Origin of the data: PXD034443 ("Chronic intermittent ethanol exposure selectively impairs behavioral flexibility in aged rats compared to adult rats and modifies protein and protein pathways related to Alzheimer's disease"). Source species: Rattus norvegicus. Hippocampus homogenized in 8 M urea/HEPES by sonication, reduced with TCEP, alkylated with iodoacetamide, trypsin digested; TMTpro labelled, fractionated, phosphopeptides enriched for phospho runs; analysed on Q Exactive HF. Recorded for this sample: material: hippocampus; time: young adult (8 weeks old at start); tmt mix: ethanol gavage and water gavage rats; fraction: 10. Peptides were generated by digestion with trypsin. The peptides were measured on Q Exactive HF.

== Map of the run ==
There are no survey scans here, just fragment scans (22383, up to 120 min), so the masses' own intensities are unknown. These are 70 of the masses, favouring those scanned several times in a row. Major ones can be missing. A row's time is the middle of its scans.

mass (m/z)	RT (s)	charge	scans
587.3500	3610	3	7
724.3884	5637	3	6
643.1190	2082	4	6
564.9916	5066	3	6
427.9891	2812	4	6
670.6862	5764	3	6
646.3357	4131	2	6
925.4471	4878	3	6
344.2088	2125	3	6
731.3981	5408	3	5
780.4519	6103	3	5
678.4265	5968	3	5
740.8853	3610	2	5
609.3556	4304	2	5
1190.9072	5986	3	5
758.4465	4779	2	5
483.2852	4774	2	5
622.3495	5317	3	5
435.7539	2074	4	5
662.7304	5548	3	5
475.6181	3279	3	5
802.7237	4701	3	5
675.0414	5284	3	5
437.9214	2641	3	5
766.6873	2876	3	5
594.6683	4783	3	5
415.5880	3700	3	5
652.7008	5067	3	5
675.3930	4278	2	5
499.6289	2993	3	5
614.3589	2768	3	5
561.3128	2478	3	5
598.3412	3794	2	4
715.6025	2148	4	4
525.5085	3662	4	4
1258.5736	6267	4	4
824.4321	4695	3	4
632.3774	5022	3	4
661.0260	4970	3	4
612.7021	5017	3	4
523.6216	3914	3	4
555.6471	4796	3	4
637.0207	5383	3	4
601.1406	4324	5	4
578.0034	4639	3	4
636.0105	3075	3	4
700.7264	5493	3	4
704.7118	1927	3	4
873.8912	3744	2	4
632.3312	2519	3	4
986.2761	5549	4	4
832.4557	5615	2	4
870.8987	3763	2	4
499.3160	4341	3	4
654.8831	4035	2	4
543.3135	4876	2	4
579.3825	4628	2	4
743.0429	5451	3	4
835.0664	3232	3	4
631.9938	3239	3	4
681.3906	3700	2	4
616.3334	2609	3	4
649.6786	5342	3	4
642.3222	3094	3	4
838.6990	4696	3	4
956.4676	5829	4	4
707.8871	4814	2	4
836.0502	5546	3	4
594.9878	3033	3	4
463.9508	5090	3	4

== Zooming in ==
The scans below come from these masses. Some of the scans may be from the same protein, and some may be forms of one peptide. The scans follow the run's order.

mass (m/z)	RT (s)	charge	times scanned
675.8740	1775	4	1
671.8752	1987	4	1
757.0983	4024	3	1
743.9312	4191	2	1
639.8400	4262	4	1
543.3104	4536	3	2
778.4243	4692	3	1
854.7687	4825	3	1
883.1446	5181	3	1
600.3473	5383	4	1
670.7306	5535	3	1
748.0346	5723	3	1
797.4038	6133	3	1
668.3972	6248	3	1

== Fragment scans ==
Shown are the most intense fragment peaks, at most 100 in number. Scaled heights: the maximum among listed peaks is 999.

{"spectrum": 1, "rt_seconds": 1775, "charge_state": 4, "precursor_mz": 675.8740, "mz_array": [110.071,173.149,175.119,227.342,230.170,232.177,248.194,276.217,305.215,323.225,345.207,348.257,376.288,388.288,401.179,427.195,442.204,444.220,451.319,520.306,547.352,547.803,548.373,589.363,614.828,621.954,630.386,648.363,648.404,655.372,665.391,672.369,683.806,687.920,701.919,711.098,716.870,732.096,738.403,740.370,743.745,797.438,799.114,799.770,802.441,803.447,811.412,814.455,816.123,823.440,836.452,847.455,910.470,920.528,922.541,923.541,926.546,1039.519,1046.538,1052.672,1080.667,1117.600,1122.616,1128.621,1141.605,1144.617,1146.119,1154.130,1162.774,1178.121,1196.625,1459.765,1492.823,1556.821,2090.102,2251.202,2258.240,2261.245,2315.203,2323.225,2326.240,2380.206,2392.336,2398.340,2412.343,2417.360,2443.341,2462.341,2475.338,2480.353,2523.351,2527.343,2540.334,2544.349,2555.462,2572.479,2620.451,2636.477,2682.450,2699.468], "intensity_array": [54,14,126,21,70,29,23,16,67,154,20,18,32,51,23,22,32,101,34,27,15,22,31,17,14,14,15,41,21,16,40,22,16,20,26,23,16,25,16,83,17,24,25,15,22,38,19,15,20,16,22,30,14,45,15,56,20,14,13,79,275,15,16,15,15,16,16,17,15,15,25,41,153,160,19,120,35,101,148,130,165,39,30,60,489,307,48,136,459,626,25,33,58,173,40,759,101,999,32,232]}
Assignment: [+304.2071]-SQQK[+304.2071]PPQGM[+15.9949]AM[+15.9949]K[+304.2071]PGDR
Estimated probability: 90%
Fragment ions: b_4 at 1080.667; y_12-CH4SO at 1556.821; y_1 at 175.119; y_4 at 444.220; a_4 at 1052.672; cleaved tag at 305.215; y_11-CH4SO at 1459.765; b_3 at 648.363; b_2 at 520.306; b_7(2+) at 701.919; y_7(2+) at 547.803; y_4-NH3 at 427.195; b_5(2+) at 589.363; y_15-H2O(2+) at 1146.119

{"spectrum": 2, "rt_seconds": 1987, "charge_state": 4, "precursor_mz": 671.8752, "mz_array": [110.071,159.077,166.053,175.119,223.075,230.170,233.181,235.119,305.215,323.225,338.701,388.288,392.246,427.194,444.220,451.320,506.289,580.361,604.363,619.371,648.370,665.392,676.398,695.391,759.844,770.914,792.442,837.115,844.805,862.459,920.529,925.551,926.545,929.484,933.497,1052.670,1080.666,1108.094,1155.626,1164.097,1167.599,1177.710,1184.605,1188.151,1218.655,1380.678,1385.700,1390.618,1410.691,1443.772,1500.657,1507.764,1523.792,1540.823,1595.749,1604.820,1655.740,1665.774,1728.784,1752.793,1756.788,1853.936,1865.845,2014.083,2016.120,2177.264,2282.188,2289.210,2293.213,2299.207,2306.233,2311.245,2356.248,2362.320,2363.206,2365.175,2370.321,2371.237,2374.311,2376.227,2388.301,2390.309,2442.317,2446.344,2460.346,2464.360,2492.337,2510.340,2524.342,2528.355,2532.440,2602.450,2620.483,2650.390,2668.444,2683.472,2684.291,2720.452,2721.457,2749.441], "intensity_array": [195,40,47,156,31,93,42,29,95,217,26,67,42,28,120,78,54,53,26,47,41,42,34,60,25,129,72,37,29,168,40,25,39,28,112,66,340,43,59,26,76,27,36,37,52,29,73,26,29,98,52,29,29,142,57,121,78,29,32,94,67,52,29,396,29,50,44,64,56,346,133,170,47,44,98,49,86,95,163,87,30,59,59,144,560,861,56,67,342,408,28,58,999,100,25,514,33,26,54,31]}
Assignment: [+304.2071]-SQQK[+304.2071]PPQGMAM[+15.9949]K[+304.2071]PGDR
Estimated probability: 45%
Runners-up: [+304.2071]-SQQK[+304.2071]PPQGM[+15.9949]AMK[+304.2071]PGDR, 45%
The peaks do not settle the modification site.
Fragment ions, assuming the first: b_4 at 1080.666; y_1 at 175.119; y_12-CH4SO at 1540.823; y_12 at 1604.820; y_4 at 444.220; y_11-CH4SO at 1443.772; cleaved tag at 305.215; b_15 at 2510.340; a_4 at 1052.670; b_15-H2O at 2492.337; y_15 at 2293.213; b_5-H2O(2+) at 580.361; y_9-CH4SO at 1218.655; b_12-CH4SO at 2177.264; b_1 at 392.246; b_3 at 648.370; y_11 at 1507.764; y_4-NH3 at 427.194; b_5 at 1177.710

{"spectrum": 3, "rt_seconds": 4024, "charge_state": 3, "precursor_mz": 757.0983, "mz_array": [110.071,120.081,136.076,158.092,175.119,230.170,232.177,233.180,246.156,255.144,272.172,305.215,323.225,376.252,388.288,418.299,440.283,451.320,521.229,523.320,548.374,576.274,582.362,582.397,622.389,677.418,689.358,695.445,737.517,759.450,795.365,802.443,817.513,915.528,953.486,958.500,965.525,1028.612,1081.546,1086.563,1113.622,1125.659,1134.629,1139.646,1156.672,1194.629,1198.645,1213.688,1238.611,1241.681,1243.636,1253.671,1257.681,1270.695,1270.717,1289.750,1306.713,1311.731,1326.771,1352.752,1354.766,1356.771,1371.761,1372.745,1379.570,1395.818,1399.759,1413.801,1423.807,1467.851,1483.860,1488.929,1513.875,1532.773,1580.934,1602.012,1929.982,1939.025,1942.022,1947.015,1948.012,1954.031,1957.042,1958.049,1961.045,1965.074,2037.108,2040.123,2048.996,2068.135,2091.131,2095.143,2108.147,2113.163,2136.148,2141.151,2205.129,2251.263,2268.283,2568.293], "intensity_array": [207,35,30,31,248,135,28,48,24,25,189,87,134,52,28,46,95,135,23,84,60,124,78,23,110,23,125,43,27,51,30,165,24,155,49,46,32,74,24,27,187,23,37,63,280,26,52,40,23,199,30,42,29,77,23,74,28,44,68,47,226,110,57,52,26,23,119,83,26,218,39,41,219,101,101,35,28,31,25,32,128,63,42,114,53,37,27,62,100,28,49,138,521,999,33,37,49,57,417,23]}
Assignment: [+304.2071]-K[+304.2071]C[+57.0215]TDQLLLLGQTDR
Estimated probability: 99%
Fragment ions: y_10 at 1156.672; y_1 at 175.119; b_6 at 1354.766; b_7 at 1467.851; b_5 at 1241.681; b_4 at 1113.622; y_7 at 802.443; y_8 at 915.528; y_6 at 689.358; y_5 at 576.274; b_8 at 1580.934; y_13 at 1532.773; cleaved tag at 305.215; y_9 at 1028.612; a_6 at 1326.771; y_10-NH3 at 1139.646; y_12 at 1372.745; a_5 at 1213.688; y_1-NH3 at 158.092; b_1 at 737.517

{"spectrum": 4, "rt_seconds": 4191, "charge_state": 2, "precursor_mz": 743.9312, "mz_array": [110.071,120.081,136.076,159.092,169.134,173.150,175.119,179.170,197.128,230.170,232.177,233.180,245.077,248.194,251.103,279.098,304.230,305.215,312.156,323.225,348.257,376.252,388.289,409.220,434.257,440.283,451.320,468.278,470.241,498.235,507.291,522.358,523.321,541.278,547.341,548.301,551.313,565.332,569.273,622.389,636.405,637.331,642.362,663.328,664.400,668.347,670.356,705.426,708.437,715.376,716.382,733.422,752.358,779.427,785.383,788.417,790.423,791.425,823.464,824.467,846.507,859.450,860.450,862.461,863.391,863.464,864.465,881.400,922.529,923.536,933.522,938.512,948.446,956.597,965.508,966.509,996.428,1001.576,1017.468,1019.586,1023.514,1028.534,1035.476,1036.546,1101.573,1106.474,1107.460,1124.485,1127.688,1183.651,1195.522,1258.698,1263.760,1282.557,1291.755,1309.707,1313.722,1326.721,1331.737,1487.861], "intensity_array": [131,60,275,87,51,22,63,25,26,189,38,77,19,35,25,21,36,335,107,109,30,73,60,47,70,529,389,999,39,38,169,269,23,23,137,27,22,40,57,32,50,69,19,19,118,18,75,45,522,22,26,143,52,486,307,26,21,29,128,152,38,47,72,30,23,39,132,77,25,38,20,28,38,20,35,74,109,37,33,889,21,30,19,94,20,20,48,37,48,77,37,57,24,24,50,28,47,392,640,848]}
Assignment: [+304.2071]-YPVDWAK[+304.2071]
Estimated probability: 99%
Fragment ions: b_1 at 468.278; y_6 at 1019.586; a_1 at 440.283; y_3 at 708.437; b_4 at 779.427; y_1 at 451.320; cleaved tag at 305.215; Imm-Y at 136.076; y_2 at 522.358; y_4 at 823.464; b_3 at 664.400; internal-PVD at 312.156; b_6 at 1036.546; Imm-W at 159.092; internal-PVDWA at 569.273; internal-PV-CO at 169.134; a_3 at 636.405; b_2 at 565.332; internal-PVDW at 498.235; y_6-H2O at 1001.576; b_5 at 965.508; internal-PV at 197.128; y_5 at 922.529

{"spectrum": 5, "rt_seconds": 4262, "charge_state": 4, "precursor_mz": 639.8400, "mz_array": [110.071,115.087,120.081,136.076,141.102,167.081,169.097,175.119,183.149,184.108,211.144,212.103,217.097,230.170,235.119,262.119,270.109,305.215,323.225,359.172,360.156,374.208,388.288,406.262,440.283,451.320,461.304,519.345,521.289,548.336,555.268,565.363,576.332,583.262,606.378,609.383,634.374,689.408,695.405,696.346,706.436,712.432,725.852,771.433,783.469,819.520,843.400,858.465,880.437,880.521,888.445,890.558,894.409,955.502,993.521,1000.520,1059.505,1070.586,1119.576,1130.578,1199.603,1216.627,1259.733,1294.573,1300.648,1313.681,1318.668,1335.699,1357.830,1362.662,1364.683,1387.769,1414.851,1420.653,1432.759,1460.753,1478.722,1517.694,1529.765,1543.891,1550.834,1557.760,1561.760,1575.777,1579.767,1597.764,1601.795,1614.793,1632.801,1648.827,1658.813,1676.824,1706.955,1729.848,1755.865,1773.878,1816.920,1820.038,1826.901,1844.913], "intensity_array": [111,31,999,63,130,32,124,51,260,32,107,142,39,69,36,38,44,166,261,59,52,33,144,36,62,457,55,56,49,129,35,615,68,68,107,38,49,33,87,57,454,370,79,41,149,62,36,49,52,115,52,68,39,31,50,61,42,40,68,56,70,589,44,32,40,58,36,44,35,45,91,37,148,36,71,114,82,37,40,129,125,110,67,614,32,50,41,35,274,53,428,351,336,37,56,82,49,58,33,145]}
Assignment: [+304.2071]-PNFSHLTDPFDTPAFNK[+304.2071]
Estimated probability: 99%
Fragment ions: Imm-F at 120.081; y_2 at 565.363; b_11 at 1575.777; b_8 at 1216.627; y_1 at 451.320; b_12-H2O at 1658.813; y_3 at 712.432; b_12 at 1676.824; cleaved tag at 305.215; y_4 at 783.469; b_14 at 1844.913; internal-PA-CO at 141.102; y_2-NH3 at 548.336; internal-PA at 169.097; y_5 at 880.521; b_10 at 1460.753; Imm-H at 110.071; b_11-H2O at 1557.760; y_3-NH3 at 695.405; b_13 at 1773.878; a_10 at 1432.759; b_8-NH3 at 1199.603; b_9 at 1313.681; b_13-H2O at 1755.865; a_12 at 1648.827; internal-DPF at 360.156; a_14 at 1816.920; internal-NF at 262.119; b_14-H2O at 1826.901

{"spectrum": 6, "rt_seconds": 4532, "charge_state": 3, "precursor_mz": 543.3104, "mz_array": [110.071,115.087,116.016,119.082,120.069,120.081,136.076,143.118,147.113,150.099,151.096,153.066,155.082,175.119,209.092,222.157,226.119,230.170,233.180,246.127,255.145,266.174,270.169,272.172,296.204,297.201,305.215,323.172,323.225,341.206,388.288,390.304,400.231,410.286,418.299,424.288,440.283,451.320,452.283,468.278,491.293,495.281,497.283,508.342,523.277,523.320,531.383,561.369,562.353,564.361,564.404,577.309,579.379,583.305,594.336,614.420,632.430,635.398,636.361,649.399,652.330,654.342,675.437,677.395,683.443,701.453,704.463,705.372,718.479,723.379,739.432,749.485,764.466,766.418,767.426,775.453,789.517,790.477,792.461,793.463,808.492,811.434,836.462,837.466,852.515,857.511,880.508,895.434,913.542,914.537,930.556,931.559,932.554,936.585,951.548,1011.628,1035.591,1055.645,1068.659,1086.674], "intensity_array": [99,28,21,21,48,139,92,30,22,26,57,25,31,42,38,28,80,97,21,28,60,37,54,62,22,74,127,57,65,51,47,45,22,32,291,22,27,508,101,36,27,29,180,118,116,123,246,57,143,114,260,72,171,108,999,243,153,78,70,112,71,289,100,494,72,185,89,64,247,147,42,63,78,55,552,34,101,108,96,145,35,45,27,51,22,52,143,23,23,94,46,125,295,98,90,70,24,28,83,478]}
Assignment: [+304.2071]-LLTC[+57.0215]IEPPQPR
Estimated probability: 99%
Fragment ions: y_5 at 594.336; b_1 at 418.299; b_2 at 531.383; b_3-H2O at 614.420; y_4 at 497.283; b_3 at 632.430; y_6 at 723.379; cleaved tag at 305.215; b_4 at 792.461; a_4 at 764.466; y_5-NH3 at 577.309; y_6-H2O at 705.372; y_2 at 272.172; y_2-NH3 at 255.145; internal-PPQ at 323.172; a_1 at 390.304; y_1 at 175.119; y_7 at 836.462; y_3 at 400.231

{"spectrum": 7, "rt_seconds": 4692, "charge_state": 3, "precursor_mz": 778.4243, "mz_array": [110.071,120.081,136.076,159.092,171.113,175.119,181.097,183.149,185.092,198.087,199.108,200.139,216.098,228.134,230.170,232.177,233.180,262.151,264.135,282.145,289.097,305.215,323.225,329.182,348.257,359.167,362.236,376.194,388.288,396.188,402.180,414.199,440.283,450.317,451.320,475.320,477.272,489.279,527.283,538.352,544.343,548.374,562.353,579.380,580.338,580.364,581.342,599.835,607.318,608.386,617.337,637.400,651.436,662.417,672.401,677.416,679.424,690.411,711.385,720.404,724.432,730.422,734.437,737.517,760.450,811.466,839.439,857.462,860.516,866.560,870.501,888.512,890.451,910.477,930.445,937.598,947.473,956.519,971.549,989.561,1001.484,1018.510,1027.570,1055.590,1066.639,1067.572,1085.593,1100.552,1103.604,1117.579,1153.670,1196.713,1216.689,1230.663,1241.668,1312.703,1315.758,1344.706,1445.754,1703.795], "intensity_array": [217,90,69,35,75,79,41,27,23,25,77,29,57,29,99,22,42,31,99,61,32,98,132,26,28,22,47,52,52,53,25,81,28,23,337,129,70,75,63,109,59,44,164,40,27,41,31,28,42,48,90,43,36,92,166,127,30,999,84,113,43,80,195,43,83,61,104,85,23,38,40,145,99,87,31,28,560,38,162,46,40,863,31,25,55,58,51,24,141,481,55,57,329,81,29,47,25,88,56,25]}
Assignment: [+304.2071]-GLSQPTTNLVAGC[+57.0215]LQLNSR
Estimated probability: 99%
Fragment ions: b_4 at 690.411; y_9 at 1018.510; y_8 at 947.473; y_10 at 1117.579; b_9 at 1216.689; b_4-H2O at 672.401; b_3 at 562.353; b_7-H2O at 971.549; b_6 at 888.512; b_8 at 1103.604; b_2 at 475.320; y_7 at 890.451; cleaved tag at 305.215; a_4 at 662.417; y_5 at 617.337; y_12 at 1344.706; y_11 at 1230.663; internal-SQPT at 414.199; y_6 at 730.422; y_1 at 175.119; internal-PT at 199.108; y_4 at 489.279; internal-VA at 171.113; internal-PTTNL at 527.283; b_3-H2O at 544.343; internal-SQ at 216.098; y_13 at 1445.754; y_3 at 376.194; b_8-H2O at 1085.593; b_1 at 362.236; b_7 at 989.561; y_11-NH3(2+) at 607.318; internal-PT-H2O at 181.097; b_6-H2O at 870.501; y_9-NH3 at 1001.484; internal-AGC[+57.0215] at 289.097; y_8-NH3 at 930.445; y_2 at 262.151; internal-NL at 228.134; internal-NL-CO at 200.139; internal-LSQ at 329.182; internal-C[+57.0215]LQ at 402.180; b_10 at 1315.758; internal-SQ-H2O at 198.087; y_10-NH3 at 1100.552; a_6 at 860.516; y_3-NH3 at 359.167

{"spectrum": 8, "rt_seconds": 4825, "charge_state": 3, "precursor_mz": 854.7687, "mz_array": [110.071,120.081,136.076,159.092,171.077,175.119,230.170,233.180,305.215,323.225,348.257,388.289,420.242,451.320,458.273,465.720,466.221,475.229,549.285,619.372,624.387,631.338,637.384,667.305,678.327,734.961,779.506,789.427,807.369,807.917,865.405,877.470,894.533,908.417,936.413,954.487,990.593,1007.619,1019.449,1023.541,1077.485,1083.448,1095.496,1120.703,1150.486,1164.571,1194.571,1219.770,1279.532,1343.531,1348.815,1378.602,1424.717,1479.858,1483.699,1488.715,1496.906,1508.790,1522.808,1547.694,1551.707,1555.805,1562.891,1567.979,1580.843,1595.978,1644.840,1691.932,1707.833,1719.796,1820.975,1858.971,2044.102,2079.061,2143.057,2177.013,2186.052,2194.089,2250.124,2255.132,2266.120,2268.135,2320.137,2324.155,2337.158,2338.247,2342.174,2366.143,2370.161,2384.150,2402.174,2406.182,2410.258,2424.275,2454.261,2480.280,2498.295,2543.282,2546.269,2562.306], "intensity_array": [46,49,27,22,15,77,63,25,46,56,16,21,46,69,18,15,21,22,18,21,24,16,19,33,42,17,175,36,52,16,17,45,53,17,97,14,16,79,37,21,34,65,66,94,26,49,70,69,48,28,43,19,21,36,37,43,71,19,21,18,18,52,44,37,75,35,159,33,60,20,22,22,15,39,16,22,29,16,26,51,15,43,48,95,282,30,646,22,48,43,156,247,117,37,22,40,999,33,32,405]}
Assignment: [+304.2071]-DEEEEM[+15.9949]MEVLLDATK[+304.2071]R
Estimated probability: 99%
Fragment ions: parent at 2562.306; y_4 at 779.506; b_5 at 936.413; y_7 at 1120.703; y_6 at 1007.619; y_1 at 175.119; y_8 at 1219.770; b_6 at 1083.448; y_5 at 894.533; b_4 at 807.369; b_8-CH4SO at 1279.532; b_15-H2O at 2370.161; b_1 at 420.242; cleaved tag at 305.215; y_11-CH4SO at 1562.891; y_9 at 1348.815; b_3 at 678.327; y_15-CH4SO at 2079.061; b_6-CH4SO at 1019.449; y_10 at 1479.858; y_12-CH4SO at 1691.932; b_8 at 1343.531; b_7-CH4SO at 1150.486; y_13-CH4SO at 1820.975; b_12-CH4SO at 1719.796; b_9-CH4SO at 1378.602; b_2 at 549.285; a_5 at 908.417; y_15 at 2143.057; y_6-NH3 at 990.593

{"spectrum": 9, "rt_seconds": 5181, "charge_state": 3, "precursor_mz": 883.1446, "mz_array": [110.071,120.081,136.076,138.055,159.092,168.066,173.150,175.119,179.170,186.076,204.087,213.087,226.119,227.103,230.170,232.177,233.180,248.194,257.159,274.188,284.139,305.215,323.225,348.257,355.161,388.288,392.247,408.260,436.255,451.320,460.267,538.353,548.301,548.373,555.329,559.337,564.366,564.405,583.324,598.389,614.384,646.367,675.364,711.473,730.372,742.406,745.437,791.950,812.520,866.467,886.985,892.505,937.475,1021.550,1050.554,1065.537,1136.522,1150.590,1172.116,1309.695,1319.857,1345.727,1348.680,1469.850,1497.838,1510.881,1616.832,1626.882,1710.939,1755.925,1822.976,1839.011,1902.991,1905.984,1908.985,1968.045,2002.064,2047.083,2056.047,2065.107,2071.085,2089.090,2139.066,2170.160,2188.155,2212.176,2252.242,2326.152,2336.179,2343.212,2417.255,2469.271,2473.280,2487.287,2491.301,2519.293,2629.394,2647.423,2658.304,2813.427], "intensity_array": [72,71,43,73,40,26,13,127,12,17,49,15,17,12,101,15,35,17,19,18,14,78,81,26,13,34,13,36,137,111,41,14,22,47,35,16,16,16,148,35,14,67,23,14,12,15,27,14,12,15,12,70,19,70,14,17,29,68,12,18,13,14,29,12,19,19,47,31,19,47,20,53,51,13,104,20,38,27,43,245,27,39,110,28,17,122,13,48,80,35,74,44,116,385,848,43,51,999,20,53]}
Assignment: [+304.2071]-MFPEQQK[+304.2071]EEFVSVWVR
Estimated probability: 99%
Fragment ions: parent at 2647.423; y_14 at 2065.107; b_2 at 583.324; b_1 at 436.255; y_1 at 175.119; y_15 at 2212.176; cleaved tag at 305.215; Imm-F at 120.081; y_8 at 1021.550; y_7 at 892.505; y_9 at 1150.590; y_5 at 646.367; y_12 at 1839.011; b_10 at 1902.991; b_9 at 1755.925; y_3 at 460.267; Imm-W at 159.092; b_12 at 2089.090; b_11 at 2002.064; a_1 at 408.260; a_2 at 555.329; b_8 at 1626.882; b_13-H2O at 2170.160; y_6 at 745.437; y_14-H2O at 2047.083; b_12-H2O at 2071.085; y_13 at 1968.045; y_2-NH3 at 257.159; b_7 at 1497.838; b_5 at 937.475; y_11 at 1710.939; y_2 at 274.188; b_6 at 1065.537; b_13 at 2188.155; y_4 at 559.337; y_10(2+) at 791.950; internal-PEQ at 355.161; a_7 at 1469.850

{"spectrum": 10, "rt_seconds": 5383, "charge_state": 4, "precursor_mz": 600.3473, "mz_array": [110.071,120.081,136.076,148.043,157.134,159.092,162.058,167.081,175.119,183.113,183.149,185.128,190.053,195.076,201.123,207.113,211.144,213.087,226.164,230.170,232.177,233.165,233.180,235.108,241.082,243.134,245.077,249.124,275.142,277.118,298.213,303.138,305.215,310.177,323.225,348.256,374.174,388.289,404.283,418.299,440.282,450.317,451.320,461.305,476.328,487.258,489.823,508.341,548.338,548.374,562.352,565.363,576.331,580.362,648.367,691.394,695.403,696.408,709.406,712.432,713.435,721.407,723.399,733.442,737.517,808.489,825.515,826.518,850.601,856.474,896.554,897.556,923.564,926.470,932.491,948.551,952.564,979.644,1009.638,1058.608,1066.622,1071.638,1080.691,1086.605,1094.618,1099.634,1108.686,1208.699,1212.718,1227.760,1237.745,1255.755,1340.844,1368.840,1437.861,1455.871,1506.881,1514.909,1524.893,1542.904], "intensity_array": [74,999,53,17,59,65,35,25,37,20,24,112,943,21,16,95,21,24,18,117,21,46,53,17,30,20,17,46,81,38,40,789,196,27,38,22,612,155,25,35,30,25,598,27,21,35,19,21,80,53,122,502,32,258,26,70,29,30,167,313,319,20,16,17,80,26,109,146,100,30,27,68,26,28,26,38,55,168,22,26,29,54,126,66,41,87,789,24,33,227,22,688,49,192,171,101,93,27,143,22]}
Assignment: [+304.2071]-K[+304.2071]IEEFLSSFEEK[+304.2071]
Estimated probability: 99%
Fragment ions: Imm-F at 120.081; b_4 at 1108.686; b_5 at 1255.755; y_1 at 451.320; y_2 at 580.362; a_5 at 1227.760; cleaved tag at 305.215; b_6 at 1368.840; b_7-H2O at 1437.861; b_3 at 979.644; y_3 at 709.406; b_8-H2O at 1524.893; a_4 at 1080.691; y_2-H2O at 562.352; b_7 at 1455.871; b_2 at 850.601; internal-SF-CO at 207.113; b_1 at 737.517; y_3-H2O at 691.394; a_6 at 1340.844; internal-EF-CO at 249.124; internal-EF at 277.118; y_4 at 856.474; a_8 at 1514.909; b_5-H2O at 1237.745; b_8 at 1542.904; internal-LS-H2O at 183.113; internal-IE at 243.134; y_1(2+) at 226.164; internal-SF at 235.108; internal-LS at 201.123

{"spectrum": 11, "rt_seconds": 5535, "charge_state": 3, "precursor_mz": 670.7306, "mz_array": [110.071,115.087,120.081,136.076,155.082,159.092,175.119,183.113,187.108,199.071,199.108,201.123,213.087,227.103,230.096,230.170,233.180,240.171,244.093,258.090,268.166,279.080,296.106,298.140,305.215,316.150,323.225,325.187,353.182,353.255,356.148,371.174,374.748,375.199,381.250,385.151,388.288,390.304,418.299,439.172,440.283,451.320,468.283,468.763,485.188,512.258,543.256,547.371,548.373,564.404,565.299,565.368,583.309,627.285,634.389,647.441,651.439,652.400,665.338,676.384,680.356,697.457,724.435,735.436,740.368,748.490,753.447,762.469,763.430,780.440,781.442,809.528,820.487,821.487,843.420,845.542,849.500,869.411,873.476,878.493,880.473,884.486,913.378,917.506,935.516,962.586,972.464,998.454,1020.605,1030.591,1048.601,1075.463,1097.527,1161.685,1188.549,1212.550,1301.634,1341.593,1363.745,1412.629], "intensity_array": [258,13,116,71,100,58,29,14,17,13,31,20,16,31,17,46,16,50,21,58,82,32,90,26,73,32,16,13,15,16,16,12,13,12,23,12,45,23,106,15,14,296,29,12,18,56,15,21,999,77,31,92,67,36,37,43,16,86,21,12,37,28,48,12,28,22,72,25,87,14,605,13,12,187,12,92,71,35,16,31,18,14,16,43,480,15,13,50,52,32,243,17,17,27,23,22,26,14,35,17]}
Assignment: [+304.2071]-LFSEPGLLSDVPK[+304.2071]
Estimated probability: 99%
Fragment ions: y_2 at 548.373; b_4 at 781.442; b_6 at 935.516; y_1 at 451.320; b_7 at 1048.601; Imm-F at 120.081; b_1 at 418.299; internal-PG at 155.082; b_2 at 565.368; b_4-H2O at 763.430; b_3 at 652.400; internal-PGL at 268.166; cleaved tag at 305.215; a_4 at 753.447; y_5 at 849.500; internal-PGLLSD at 583.309; a_7 at 1020.605; y_3 at 647.441; b_6-H2O at 917.506; b_3-H2O at 634.389; b_10 at 1363.745; internal-LSD at 316.150; b_7-H2O at 1030.591; internal-EP-CO at 199.108; internal-EP at 227.103; b_5 at 878.493; internal-PGLLS at 468.283; b_8 at 1161.685; internal-LSD-H2O at 298.140; y_4 at 762.469; a_1 at 390.304; internal-PGLL at 381.250; internal-LS at 201.123; y_6 at 962.586; internal-LS-H2O at 183.113

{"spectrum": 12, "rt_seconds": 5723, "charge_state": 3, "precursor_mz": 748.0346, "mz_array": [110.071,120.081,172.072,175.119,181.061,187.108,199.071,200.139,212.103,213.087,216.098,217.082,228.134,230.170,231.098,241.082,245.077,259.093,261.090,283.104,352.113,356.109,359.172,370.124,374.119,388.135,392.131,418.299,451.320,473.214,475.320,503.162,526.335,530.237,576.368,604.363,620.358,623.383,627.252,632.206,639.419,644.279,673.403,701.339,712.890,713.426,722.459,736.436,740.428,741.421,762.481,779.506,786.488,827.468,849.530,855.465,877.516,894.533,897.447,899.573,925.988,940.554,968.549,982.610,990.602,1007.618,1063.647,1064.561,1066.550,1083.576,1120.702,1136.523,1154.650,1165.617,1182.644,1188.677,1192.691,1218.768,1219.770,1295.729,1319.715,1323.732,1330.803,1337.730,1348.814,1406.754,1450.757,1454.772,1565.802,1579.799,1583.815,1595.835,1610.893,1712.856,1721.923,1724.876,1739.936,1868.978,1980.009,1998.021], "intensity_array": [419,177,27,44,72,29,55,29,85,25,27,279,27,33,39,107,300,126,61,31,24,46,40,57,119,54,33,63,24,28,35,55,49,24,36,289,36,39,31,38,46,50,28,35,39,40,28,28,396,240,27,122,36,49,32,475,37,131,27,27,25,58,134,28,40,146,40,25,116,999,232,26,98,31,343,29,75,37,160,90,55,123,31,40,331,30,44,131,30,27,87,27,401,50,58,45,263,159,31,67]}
Against scan 8, this peptide measures about 320.20 Da lighter. The peaks in common include that scan's y_1, y_4, y_5, y_6, y_7, y_8 and y_9.
Assignment: DEEEEMMEVLLDATK[+304.2071]R
Estimated probability: 99%
Fragment ions: y_11 at 1610.893; y_10(2+) at 740.428; y_9 at 1348.814; b_2 at 245.077; a_2 at 217.082; y_12 at 1739.936; y_7 at 1120.702; y_8 at 1219.770; y_13 at 1868.978; y_6 at 1007.618; y_5 at 894.533; y_4 at 779.506; b_3 at 374.119; y_14 at 1998.021; y_12-H2O at 1721.923; internal-EEE-H2O at 370.124; b_4 at 503.162; internal-EEE at 388.135; b_3-H2O at 356.109; y_1 at 175.119; b_5 at 632.206; internal-EMM at 392.131; y_14-H2O at 1980.009; y_9-H2O at 1330.803; y_4-NH3 at 762.481; y_13-H2O(2+) at 925.988

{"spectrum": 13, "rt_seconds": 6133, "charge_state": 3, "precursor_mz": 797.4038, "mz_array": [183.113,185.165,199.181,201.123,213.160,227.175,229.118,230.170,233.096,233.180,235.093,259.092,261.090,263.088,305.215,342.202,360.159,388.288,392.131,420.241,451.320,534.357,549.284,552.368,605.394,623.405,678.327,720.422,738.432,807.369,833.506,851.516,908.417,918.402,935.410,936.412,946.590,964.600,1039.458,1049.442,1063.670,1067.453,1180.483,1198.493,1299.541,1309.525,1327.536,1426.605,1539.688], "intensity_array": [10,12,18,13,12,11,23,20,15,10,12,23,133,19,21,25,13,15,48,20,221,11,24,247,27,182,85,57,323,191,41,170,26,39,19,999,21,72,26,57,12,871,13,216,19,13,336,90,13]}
Against scan 8, the neutral mass is about 172.09 Da lighter. Shared peaks include scan 8's b_1, b_2, b_3, b_4 and b_5.
Assignment: [+304.2071]-DEEEEMMEVLLDATK[+304.2071]
Estimated probability: 99%
Fragment ions: b_5 at 936.412; b_6 at 1067.453; b_8 at 1327.536; y_4 at 738.432; y_2 at 552.368; y_1 at 451.320; b_7 at 1198.493; b_4 at 807.369; y_3 at 623.405; y_5 at 851.516; internal-EM at 261.090; b_9 at 1426.605; b_3 at 678.327; y_6 at 964.600; y_4-H2O at 720.422; b_6-H2O at 1049.442; internal-EMM at 392.131; y_5-H2O at 833.506; b_5-H2O at 918.402; y_3-H2O at 605.394; a_6 at 1039.458; a_5 at 908.417; internal-EVL at 342.202; b_2 at 549.284; internal-EV at 229.118; internal-EE at 259.092; cleaved tag at 305.215; y_6-H2O at 946.590; b_1 at 420.241; internal-MM at 263.088; a_8 at 1299.541; internal-LL-CO at 199.181; internal-EM-CO at 233.096; internal-MEV at 360.159; internal-EV-CO at 201.123; b_7-H2O at 1180.483; b_10 at 1539.688; b_8-H2O at 1309.525; internal-MM-CO at 235.093; internal-VL-CO at 185.165; y_7 at 1063.670; internal-VL at 213.160; internal-LL at 227.175; y_2-H2O at 534.357

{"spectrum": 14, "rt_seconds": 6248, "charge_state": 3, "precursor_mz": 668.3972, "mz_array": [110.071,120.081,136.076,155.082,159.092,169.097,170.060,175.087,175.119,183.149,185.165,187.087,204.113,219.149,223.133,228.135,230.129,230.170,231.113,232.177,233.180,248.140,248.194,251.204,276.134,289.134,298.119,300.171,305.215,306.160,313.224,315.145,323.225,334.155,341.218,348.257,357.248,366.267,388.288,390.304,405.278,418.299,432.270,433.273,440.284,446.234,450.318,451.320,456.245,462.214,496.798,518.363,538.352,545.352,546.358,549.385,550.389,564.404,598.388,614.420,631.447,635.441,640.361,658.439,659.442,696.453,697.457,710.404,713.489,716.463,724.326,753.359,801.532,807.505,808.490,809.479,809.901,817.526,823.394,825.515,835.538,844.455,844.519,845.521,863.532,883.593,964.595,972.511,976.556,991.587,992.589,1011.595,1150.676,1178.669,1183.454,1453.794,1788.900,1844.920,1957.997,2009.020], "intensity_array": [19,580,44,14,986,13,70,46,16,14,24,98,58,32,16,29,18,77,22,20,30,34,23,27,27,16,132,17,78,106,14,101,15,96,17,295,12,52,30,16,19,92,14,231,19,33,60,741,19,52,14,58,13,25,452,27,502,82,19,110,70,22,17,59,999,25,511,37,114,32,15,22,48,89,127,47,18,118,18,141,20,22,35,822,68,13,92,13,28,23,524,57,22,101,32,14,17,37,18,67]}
Assignment: [+304.2071]-QIIWFWQFVK[+304.2071]
Estimated probability: 99%
Fragment ions: b_3 at 659.442; Imm-W at 159.092; b_4 at 845.521; y_1 at 451.320; Imm-F at 120.081; b_5 at 992.589; y_3 at 697.457; y_2 at 550.389; b_2 at 546.358; b_1 at 433.273; y_4 at 825.515; y_4-NH3 at 808.490; a_4 at 817.526; internal-WF-CO at 306.160; internal-WQ at 315.145; b_6 at 1178.669; internal-WF at 334.155; a_5 at 964.595; y_4-H2O at 807.505; cleaved tag at 305.215; a_3 at 631.447; a_2 at 518.363; y_5 at 1011.595; internal-FWQ at 462.214; internal-QF-CO at 248.140; internal-QF at 276.134; a_6 at 1150.676; a_1 at 405.278; internal-IW at 300.171; b_8 at 1453.794

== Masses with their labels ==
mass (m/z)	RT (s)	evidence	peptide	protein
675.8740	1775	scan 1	[+304.2071]-SQQK[+304.2071]PPQGM[+15.9949]AM[+15.9949]K[+304.2071]PGDR	Pgm3
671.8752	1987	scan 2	[+304.2071]-SQQK[+304.2071]PPQGMAM[+15.9949]K[+304.2071]PGDR (site uncertain)	Pgm3
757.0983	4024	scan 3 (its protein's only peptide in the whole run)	[+304.2071]-K[+304.2071]C[+57.0215]TDQLLLLGQTDR	Wdr11 (rests on one peptide)
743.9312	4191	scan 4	[+304.2071]-YPVDWAK[+304.2071]	Zc2hc1a
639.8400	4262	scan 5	[+304.2071]-PNFSHLTDPFDTPAFNK[+304.2071]	Nrdc
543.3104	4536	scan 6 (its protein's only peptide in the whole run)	[+304.2071]-LLTC[+57.0215]IEPPQPR	Ppp6r3 (rests on one peptide)
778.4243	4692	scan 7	[+304.2071]-GLSQPTTNLVAGC[+57.0215]LQLNSR	Neurod2
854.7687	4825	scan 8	[+304.2071]-DEEEEM[+15.9949]MEVLLDATK[+304.2071]R	Tnr
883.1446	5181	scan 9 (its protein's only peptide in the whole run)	[+304.2071]-MFPEQQK[+304.2071]EEFVSVWVR	Snx10 (rests on one peptide)
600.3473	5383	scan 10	[+304.2071]-K[+304.2071]IEEFLSSFEEK[+304.2071]	Nrdc
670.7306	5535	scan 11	[+304.2071]-LFSEPGLLSDVPK[+304.2071]	Neurod2
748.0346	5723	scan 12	DEEEEMMEVLLDATK[+304.2071]R	Tnr
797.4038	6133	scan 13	[+304.2071]-DEEEEMMEVLLDATK[+304.2071]	Tnr
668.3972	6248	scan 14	[+304.2071]-QIIWFWQFVK[+304.2071]	Wwp1

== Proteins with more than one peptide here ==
- Scans 5 and 10: 2 peptides of Nardilysin (Nrdc, P47245). These scans cover residues 422-438 and 1005-1016 of its 1161 residues.
- Scans 7 and 11: 2 peptides of Neurogenic differentiation factor 2 (Neurod2, Q63689). These scans cover residues 5-17 and 195-213 of its 382 residues.
- Scans 8, 12 and 13: 2 peptides of Tenascin-R (Tnr, Q05546). These scans cover residues 811-826 of its 1356 residues.